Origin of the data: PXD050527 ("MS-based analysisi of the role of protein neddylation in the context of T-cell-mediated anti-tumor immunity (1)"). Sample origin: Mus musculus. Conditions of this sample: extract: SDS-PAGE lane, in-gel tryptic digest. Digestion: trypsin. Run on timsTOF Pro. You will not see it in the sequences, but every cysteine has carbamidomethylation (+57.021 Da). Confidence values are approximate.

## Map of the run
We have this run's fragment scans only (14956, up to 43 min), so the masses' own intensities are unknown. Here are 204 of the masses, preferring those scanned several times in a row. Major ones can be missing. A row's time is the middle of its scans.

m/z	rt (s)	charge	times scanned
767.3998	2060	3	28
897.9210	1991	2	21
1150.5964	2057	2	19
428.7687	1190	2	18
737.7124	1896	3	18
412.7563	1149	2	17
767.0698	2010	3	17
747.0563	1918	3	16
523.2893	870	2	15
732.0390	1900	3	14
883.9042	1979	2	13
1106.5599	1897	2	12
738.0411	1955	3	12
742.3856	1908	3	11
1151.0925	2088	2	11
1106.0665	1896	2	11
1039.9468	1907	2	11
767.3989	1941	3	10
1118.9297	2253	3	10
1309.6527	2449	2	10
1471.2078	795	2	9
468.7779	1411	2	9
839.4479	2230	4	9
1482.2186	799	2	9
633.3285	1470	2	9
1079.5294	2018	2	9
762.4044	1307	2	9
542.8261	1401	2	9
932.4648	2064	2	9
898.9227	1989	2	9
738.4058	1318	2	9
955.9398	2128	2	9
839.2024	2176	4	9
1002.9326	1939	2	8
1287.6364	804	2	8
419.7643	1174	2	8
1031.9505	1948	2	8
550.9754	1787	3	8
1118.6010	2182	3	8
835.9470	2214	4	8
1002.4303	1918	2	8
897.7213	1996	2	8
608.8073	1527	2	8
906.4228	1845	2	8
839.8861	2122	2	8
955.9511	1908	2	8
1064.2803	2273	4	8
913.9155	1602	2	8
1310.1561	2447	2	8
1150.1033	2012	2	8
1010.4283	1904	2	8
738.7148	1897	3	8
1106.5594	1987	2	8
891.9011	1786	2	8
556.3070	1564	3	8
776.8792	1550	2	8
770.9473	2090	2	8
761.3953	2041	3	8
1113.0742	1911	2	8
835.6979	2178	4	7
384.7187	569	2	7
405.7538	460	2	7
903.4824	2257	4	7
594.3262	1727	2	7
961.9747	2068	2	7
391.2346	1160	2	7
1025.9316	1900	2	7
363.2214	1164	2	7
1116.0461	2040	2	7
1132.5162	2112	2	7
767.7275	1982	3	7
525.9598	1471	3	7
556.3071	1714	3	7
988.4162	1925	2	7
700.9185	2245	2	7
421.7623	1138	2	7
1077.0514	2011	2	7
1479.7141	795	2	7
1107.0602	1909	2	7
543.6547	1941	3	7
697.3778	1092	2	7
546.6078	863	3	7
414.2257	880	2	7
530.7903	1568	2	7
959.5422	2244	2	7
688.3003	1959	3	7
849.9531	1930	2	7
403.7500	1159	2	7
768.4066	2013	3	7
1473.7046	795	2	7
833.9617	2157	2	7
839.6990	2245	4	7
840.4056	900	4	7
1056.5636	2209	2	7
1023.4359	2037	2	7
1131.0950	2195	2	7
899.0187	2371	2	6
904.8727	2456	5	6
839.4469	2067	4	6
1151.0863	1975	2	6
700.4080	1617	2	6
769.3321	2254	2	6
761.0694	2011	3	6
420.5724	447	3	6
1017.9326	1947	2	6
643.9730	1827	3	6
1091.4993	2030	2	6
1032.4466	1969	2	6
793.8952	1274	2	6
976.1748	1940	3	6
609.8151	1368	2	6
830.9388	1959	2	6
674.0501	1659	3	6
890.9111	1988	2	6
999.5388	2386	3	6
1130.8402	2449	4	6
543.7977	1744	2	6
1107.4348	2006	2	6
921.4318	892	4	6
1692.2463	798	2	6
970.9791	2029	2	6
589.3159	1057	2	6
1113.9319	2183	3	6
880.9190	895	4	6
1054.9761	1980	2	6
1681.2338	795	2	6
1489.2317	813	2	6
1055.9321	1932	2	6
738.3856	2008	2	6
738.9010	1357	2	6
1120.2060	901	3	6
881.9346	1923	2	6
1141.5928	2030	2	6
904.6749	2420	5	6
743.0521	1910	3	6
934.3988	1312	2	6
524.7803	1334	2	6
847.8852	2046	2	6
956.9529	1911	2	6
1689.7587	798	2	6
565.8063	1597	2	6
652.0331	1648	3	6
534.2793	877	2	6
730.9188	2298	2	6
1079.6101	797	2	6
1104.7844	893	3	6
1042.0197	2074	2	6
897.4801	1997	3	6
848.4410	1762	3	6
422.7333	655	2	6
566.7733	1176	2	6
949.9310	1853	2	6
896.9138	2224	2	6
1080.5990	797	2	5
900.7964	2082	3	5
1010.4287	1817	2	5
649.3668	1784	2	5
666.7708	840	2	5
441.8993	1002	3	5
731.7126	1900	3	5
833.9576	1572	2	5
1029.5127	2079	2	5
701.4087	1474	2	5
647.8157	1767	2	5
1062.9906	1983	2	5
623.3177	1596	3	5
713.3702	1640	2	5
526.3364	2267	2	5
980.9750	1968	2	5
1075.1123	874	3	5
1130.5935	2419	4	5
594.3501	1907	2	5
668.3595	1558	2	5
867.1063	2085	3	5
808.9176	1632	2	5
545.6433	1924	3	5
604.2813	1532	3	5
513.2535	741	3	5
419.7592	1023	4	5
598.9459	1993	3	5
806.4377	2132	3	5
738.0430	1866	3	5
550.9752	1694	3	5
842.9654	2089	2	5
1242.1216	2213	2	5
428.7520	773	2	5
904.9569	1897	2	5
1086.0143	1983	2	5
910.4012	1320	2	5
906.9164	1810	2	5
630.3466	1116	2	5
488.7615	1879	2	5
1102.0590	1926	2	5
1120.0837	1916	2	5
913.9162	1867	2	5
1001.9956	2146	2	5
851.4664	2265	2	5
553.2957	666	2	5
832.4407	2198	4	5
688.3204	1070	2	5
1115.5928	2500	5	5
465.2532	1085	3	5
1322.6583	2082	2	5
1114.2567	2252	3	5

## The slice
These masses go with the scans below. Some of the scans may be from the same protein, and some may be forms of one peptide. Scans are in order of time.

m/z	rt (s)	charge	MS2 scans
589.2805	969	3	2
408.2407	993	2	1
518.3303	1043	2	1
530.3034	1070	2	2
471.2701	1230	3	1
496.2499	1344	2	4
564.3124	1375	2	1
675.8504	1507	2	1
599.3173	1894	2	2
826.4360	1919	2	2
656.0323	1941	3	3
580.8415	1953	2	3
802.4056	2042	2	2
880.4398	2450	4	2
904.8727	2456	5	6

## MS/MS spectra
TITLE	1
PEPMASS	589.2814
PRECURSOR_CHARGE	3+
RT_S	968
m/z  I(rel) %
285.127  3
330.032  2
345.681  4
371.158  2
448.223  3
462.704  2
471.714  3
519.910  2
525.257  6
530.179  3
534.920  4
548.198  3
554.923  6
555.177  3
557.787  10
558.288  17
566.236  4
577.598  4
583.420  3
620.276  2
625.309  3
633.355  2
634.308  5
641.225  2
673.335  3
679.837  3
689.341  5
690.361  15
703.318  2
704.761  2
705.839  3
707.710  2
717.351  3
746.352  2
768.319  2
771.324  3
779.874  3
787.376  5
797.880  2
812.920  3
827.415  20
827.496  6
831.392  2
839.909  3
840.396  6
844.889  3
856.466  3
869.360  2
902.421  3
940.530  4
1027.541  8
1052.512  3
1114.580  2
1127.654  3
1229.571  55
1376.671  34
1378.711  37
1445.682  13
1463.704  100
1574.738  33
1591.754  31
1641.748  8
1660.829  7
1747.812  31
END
Peak identities: y8 690.36 | y8 2+ 345.68 | y9 827.42 | y11 1027.54 | y12 1114.58 | y12 2+ 557.79 | y13 1229.57 | y14 1376.67 | y15 1463.70 | y16 1591.75 | y17 2+ 839.91 | b15 2+ 703.32 | y8-NH3 673.34 | y14-H2O 2+ 679.84 | y15-H2O 1445.68 | y16-NH3 1574.74 | y16-H2O 2+ 787.38 | y17-NH3 2+ 831.39 | b3-H2O 285.13
Potential peptides: {"SSQSFDSSLHGAGSGVSR": "confident"}

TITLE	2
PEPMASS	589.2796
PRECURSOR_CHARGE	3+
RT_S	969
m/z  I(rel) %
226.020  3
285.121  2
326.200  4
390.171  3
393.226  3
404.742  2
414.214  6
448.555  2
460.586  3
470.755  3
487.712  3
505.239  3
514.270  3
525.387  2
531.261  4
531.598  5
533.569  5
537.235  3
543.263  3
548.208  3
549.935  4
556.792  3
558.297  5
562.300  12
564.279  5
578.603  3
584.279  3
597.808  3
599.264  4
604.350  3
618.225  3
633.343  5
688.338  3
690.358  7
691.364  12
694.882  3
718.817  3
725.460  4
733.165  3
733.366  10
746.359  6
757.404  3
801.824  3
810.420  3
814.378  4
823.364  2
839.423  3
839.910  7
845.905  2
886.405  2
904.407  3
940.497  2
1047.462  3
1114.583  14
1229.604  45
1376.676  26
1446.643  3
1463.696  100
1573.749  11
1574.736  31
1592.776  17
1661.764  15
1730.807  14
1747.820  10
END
The same precursor as scan 1 and at about the same time. Recurring here: scan 1's y8, y12, y14, y15 and y17 2+.
Peak identities: y6 562.30 | y7 633.34 | y8 690.36 | y9 2+ 414.21 | y10 940.50 | y10 2+ 470.76 | y11 2+ 514.27 | y12 1114.58 | y13 1229.60 | y14 1376.68 | y15 1463.70 | y16 3+ 531.26 | y17 2+ 839.91 | b4 390.17 | b5 537.24 | y16-H2O 1573.75 | y16-NH3 1574.74 | y17-NH3 1661.76 | b3-H2O 285.12 | y16 3+ isotope 531.60
Potential peptides: {"SSQSFDSSLHGAGSGVSR": "confident"}

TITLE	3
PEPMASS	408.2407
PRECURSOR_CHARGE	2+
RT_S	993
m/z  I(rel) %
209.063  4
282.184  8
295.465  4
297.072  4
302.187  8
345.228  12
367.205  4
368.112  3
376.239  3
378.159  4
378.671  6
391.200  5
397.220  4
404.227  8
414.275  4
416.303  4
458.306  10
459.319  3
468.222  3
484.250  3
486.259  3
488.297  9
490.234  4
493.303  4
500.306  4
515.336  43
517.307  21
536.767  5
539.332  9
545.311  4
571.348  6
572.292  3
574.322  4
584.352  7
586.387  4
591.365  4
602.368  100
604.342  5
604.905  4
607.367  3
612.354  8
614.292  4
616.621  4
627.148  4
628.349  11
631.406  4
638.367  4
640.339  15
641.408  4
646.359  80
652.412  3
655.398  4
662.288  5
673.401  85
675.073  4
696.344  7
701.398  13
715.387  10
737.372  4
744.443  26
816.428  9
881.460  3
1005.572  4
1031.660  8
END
Peak identities: y3 345.23 | y5 515.34 | y6 602.37 | y7 673.40 | y8 744.44 | y6-H2O 584.35 | y7-H2O 655.40
Potential peptides: {"AAASGILGR": "fairly confident"}

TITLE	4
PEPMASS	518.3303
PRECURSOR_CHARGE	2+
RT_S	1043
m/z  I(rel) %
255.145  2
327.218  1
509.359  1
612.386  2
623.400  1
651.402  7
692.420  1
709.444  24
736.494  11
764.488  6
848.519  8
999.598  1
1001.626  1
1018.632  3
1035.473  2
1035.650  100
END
Peak identities: y5 612.39 | y6 709.44 | b3 327.22 | b6 651.40 | b7 764.49 | y2-NH3 255.15 | y6-NH3 692.42 | y7-NH3 848.52 | a7 736.49 | parent 1035.65
Potential peptides: {"AVRPLNLPR": "confident"}

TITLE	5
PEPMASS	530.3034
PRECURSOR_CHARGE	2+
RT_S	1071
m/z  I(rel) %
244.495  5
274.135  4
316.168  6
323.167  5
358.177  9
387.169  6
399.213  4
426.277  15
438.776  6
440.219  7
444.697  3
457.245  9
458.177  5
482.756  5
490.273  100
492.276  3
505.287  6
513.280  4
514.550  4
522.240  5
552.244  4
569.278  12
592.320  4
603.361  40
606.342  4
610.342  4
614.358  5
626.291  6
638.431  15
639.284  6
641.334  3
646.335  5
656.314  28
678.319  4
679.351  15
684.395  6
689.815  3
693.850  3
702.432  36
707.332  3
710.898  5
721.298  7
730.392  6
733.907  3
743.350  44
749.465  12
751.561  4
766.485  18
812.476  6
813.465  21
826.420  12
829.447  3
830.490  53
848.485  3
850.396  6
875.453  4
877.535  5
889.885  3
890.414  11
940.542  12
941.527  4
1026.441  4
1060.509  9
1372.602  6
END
Peak identities: y4 490.27 | y5 603.36 | y6 702.43 | y7 830.49 | b3 358.18 | b4 457.25 | y4-CH4SO 426.28 | y6-CH4SO 638.43 | y7-NH3 813.47 | y8-NH3 941.53 | b4-NH3 440.22
Potential peptides: {"TQQVIPM(+15.99)VK": "confident"}
Another precursor seems to contribute: GNFSSFM(+15.99)QK/2 at m/z 531.24, with y4 569.28 | y5 656.31 | y6 743.35 | y7 890.41

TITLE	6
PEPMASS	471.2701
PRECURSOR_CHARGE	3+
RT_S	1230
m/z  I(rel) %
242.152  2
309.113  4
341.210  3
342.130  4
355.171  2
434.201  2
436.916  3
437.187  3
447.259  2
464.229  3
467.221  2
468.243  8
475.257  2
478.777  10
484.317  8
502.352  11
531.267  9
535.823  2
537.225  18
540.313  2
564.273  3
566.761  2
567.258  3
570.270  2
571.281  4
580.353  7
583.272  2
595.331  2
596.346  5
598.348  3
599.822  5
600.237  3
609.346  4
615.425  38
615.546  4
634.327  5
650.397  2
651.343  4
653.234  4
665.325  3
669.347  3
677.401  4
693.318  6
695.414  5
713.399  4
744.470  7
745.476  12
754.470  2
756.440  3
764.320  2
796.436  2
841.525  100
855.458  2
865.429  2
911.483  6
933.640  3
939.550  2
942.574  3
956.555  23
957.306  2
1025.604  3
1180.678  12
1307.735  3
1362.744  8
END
Peak identities: y6 744.47 | y7 841.53 | y8 956.56 | y8 2+ 478.78
Potential peptides: {"(+42.01)-NWLDPAKEIKR": "tentative"}

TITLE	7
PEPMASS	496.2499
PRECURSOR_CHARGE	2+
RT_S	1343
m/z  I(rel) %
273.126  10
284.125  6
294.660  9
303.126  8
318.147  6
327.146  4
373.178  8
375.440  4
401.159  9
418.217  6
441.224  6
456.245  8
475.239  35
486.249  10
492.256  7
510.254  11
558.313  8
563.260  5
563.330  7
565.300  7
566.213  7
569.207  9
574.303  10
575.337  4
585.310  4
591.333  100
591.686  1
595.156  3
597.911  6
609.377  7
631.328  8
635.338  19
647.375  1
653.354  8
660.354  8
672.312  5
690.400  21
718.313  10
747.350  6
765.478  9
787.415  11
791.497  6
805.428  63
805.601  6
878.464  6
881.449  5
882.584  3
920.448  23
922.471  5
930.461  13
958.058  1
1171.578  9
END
Peak identities: y3 492.26 | y4 591.33 | y5 690.40 | y6 805.43 | y7 920.45 | b6 718.31 | y3-NH3 475.24 | y4-NH3 574.30 | y6-H2O 787.42 | int(VW(+31.99)) 318.15
Potential peptides: {"ADDVVW(+31.99)VR": "fairly confident"}

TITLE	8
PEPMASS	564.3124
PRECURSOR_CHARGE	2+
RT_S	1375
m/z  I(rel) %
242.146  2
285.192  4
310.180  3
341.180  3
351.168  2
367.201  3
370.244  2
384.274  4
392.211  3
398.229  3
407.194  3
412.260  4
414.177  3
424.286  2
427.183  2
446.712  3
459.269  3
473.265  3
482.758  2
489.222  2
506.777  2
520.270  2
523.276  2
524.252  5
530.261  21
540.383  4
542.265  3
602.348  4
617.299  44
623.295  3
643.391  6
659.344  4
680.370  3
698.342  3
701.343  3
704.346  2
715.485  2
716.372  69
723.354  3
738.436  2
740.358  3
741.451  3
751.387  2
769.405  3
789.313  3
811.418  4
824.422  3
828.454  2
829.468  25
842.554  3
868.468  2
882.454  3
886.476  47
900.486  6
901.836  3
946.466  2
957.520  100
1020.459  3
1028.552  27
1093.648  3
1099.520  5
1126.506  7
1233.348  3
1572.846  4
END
Peak identities: y2 310.18 | y3 367.20 | y4 530.26 | y5 617.30 | y6 716.37 | y8 886.48 | y9 957.52 | y10 1028.55 | b5 412.26 | y8-H2O 868.47 | int(VSYG) 407.19
Potential peptides: {"VAAGIVSYGYK": "confident"}

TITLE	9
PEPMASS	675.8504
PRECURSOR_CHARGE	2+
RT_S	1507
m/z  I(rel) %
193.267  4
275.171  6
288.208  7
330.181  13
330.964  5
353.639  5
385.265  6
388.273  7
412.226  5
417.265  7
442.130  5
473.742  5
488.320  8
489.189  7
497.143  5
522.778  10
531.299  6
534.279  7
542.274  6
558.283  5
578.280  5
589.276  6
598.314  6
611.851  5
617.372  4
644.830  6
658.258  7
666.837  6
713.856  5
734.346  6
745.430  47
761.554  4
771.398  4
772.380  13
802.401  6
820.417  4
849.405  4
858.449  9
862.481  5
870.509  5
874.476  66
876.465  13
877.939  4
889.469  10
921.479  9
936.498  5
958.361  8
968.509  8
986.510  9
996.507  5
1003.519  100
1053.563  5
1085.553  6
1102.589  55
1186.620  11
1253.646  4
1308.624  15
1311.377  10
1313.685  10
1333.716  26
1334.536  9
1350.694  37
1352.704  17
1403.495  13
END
Peak identities: y2 288.21 | y5 617.37 | y6 745.43 | y7 874.48 | y8 1003.52 | y9 1102.59 | b6 734.35 | y9-NH3 1085.55 | y10-NH3 1186.62
Potential peptides: {"FTVEEQETVIR": "confident"}

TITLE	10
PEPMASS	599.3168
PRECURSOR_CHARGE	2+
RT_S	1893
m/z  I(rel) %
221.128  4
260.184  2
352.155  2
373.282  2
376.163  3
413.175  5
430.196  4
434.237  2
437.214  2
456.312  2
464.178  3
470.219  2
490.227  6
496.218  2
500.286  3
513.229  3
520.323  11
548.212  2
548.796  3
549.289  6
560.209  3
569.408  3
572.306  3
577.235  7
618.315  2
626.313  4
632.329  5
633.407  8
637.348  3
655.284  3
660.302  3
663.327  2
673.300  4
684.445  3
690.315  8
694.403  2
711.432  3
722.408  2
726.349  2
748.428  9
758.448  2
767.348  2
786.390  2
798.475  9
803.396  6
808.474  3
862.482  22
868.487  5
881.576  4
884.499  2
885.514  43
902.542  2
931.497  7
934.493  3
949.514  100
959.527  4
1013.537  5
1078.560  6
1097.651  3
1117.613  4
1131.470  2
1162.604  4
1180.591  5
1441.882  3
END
Peak identities: y3 373.28 | y4 520.32 | y5 633.41 | y7 862.48 | y8 949.51 | y9 2+ 548.80 | y5-CH4SO 569.41 | y8-CH4SO 885.51 | y8-H2O 931.50 | b6-H2O 660.30 | a2 221.13 | int(SNDI) 430.20
Potential peptides: {"TFSNDIM(+15.99)LLK": "confident"}

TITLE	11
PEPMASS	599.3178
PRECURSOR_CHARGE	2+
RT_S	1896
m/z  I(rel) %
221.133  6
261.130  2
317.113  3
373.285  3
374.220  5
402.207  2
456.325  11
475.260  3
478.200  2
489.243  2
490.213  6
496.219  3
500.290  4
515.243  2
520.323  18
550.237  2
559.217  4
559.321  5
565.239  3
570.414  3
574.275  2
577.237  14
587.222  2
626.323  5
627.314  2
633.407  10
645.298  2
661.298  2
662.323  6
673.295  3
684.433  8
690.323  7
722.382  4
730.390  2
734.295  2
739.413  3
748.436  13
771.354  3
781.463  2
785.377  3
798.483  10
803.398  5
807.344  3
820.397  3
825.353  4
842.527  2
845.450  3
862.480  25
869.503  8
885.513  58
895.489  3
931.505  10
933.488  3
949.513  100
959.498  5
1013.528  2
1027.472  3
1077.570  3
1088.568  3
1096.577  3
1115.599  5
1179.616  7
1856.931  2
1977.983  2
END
The same precursor as scan 10 and at about the same time. The peaks in common include that scan's y3, y4, y5, y7 and y8.
Peak identities: y3 373.29 | y4 520.32 | y5 633.41 | y6 748.44 | y7 862.48 | y8 949.51 | y8 2+ 475.26 | y9 1096.58 | b7 825.35 | y4-CH4SO 456.33 | y6-CH4SO 684.43 | y7-CH4SO 798.48 | y7-NH3 845.45 | y8-CH4SO 885.51 | y8-H2O 931.51 | b7-H2O 807.34 | a2 221.13 | int(IM(+15.99)) 261.13 | int(SND) 317.11 | int(DIM(+15.99)L) 489.24
Potential peptides: {"TFSNDIM(+15.99)LLK": "confident"}

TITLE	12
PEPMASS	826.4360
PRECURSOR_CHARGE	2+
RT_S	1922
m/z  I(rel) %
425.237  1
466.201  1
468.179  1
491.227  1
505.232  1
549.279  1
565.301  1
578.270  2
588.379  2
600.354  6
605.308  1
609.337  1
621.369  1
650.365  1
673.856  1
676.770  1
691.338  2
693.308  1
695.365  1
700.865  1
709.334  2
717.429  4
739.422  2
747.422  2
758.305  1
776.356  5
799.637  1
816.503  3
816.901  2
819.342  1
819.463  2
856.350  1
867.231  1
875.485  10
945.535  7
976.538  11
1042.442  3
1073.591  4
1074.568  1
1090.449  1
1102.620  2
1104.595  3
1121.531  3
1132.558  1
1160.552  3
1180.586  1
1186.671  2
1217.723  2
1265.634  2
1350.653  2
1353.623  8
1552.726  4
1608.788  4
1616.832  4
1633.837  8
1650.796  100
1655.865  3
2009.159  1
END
Peak identities: y5 588.38 | y6 717.43 | y7 816.50 | y8 945.54 | y9 1073.59 | y10 1186.67 | b4 466.20 | b7-NH3 819.34 | b10-NH3 1160.55
Potential peptides: {"YSNTLQEVELTVQK": "fairly confident"}

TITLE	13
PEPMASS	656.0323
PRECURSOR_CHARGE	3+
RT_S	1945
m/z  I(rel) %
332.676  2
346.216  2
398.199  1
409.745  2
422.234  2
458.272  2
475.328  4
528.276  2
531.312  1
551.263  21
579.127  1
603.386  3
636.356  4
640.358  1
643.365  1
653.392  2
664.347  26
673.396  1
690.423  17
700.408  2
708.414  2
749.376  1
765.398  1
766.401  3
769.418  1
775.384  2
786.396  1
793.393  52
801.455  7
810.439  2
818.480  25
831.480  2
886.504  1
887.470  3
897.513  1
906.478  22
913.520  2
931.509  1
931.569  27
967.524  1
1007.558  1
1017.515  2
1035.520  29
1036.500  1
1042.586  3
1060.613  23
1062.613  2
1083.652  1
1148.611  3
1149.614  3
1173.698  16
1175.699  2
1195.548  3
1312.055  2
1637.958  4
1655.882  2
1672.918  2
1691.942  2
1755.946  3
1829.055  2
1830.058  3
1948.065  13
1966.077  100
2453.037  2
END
Peak identities: y4 475.33 | y5 603.39 | y6 690.42 | y7 818.48 | y7 2+ 409.75 | y8 931.57 | y9 1060.61 | y10 1173.70 | y12 2+ 708.41 | y14 1672.92 | y15 2+ 886.50 | b5 551.26 | b6 664.35 | b6 2+ 332.68 | b7 793.39 | b8 906.48 | b9 1035.52 | b10 1148.61 | y6-NH3 673.40 | y7-NH3 801.46 | y11-NH3 2+ 643.37 | b7-H2O 775.38 | b9-H2O 1017.52 | a6 636.36 | a7 765.40 | parent 1966.08 | b10 isotope 1149.61
Potential peptides: {"HGVQELEIELQSQLSKK": "confident"}

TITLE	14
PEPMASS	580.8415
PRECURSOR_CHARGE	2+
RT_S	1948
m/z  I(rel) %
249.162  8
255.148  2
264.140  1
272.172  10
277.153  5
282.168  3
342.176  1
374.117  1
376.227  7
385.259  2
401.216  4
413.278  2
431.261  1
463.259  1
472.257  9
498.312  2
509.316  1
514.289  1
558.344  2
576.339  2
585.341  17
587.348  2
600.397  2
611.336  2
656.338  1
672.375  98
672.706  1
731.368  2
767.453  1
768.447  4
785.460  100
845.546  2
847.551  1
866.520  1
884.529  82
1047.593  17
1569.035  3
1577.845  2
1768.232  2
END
Peak identities: y2 272.17 | y3 401.22 | y4 472.26 | y5 585.34 | y6 672.38 | y7 785.46 | y8 884.53 | y9 1047.59 | b2 277.15 | b3 376.23 | b5 576.34 | y2-NH3 255.15 | y7-H2O 767.45 | y8-H2O 866.52 | a2 249.16 | int(VISL) 413.28 | int(YVIS) 463.26
Potential peptides: {"IYVISLAEPR": "confident"}

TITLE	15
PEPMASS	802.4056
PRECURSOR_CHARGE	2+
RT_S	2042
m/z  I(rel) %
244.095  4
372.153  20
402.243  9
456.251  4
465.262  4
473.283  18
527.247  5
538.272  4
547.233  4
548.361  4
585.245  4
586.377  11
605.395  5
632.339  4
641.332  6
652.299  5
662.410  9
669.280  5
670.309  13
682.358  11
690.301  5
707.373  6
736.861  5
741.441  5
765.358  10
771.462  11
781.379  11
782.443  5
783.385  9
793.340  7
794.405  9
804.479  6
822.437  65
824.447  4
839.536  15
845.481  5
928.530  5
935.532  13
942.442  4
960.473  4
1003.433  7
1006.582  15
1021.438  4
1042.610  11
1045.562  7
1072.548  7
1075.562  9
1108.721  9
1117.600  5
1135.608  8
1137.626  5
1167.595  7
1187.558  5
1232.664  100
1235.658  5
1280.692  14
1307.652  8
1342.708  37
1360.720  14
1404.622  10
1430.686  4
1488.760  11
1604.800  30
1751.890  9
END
Peak identities: y4 548.36 | y5 605.40 | y6 662.41 | y7 822.44 | y8 935.53 | y10 1135.61 | y11 1232.66 | y12 1360.72 | y13 1488.76 | b2 244.10 | b3 372.15 | b6 669.28 | y10-H2O 1117.60 | y12-H2O 1342.71 | b7-NH3 765.36
Potential peptides: {"DQQPEAICGGFLIR": "confident"}

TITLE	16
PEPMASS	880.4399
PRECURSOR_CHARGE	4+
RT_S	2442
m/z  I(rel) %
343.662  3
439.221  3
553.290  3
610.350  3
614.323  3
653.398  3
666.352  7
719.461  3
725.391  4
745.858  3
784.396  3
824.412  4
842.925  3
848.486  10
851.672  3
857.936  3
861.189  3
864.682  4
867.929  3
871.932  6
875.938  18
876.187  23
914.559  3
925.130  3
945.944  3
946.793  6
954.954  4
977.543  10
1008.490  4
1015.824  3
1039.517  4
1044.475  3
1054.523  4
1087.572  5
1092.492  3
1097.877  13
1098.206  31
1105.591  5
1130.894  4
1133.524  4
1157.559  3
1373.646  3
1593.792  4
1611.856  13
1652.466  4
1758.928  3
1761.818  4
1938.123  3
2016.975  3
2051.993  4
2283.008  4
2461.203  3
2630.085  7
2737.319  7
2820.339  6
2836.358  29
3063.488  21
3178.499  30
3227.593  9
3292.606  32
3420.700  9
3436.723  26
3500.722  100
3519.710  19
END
Peak identities: y6 719.46 | y7 848.49 | y8 977.54 | y9 1105.59 | y9 2+ 553.29 | y13 1611.86 | y23 2836.36 | y25 3063.49 | y26 3178.50 | y27 3+ 1097.88 | y28 3+ 1130.89 | y9-H2O 1087.57 | y13-H2O 1593.79 | y27-CH4SO 3227.59 | b4-NH3 439.22 | b6-NH3 666.35 | b15-H2O 1761.82 | b16-NH3 2+ 945.94 | b19-H2O 2283.01 | parent-H2O 4+ 875.94 | parent-NH3 4+ 876.19 | y27 3+ isotope 1098.21
Potential peptides: {"QVLDNLTM(+31.99)EKSDLEMQYETLQEELM(+15.99)ALKK": "doubtful", "QVLDNLTMEKSDLEM(+31.99)QYETLQEELM(+15.99)ALKK": "doubtful"}
Positional isomers that this scan does not fully resolve.

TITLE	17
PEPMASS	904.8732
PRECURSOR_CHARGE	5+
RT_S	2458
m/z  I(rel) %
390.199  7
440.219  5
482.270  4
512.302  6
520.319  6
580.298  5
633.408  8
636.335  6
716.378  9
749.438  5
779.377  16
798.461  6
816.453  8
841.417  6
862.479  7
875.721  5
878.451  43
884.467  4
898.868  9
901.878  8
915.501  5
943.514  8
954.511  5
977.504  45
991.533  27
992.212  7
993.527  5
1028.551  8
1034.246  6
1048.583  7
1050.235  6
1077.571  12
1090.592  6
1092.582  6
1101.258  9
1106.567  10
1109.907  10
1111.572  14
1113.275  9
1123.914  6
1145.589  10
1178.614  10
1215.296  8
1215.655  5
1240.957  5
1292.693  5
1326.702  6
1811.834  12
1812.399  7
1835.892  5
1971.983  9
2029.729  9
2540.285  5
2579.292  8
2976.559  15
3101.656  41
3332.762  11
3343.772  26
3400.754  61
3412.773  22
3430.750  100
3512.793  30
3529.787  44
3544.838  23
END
Peak identities: y11 1292.69 | y31 2+ 1835.89 | b10 1092.58
Potential peptides: {"AIIFFISGNEGNWFEIEM(+15.99)NERTNVGTLKVVKPLDYEAMK isolated at M+1": "tentative"}

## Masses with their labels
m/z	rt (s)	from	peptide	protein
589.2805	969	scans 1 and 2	SSQSFDSSLHGAGSGVSR	Slain1
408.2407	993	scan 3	AAASGILGR	Slain1
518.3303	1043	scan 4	AVRPLNLPR	Gzmb (or a close relative)
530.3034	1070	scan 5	TQQVIPM(+15.99)VK	Gzmb
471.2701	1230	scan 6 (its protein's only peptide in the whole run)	(+42.01)-NWLDPAKEIKR (only a guess)	Epb41l2, if the peptide is right (rests on one peptide)
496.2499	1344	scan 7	ADDVVW(+31.99)VR	Dars1
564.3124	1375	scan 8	VAAGIVSYGYK	Gzmb
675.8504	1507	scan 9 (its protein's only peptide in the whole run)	FTVEEQETVIR	Gimap7 (rests on one peptide)
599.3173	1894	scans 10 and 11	TFSNDIM(+15.99)LLK	Gzmb
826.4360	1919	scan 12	YSNTLQEVELTVQK	Gzmb
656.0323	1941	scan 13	HGVQELEIELQSQLSKK	KRT9 of Homo sapiens (or a close relative), a contaminant
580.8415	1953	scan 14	IYVISLAEPR	Dars1
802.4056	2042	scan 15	DQQPEAICGGFLIR	Gzmb
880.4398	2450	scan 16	QVLDNLTM(+31.99)EKSDLEMQYETLQEELM(+15.99)ALKK (only a guess)	KRT9 of Homo sapiens (or a close relative), a contaminant, if the peptide is right
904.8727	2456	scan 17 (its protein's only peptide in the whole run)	AIIFFISGNEGNWFEIEM(+15.99)NERTNVGTLKVVKPLDYEAMK isolated at M+1 (uncertain)	Dsg1a (or a close relative), if the peptide is right (rests on one peptide)

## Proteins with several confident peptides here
- Scans 1, 2 and 3: 2 peptides of SLAIN motif-containing protein 1 (Slain1, Q68FF7). These scans cover residues 426-443 and 521-529 of its 579 residues.
- Scans 4, 5, 8, 10, 11, 12 and 15: 6 peptides of Granzyme B(G,H) (Gzmb, P04187). These scans cover residues 42-55, 85-93, 104-113, 123-131, 156-169 and 212-222 of its 247 residues. 1 of the peptides could also come from a close relative.
- Scans 7 and 14: 2 peptides of Aspartate--tRNA ligase, cytoplasmic (Dars1, Q922B2). These scans cover residues 56-63 and 142-151 of its 501 residues.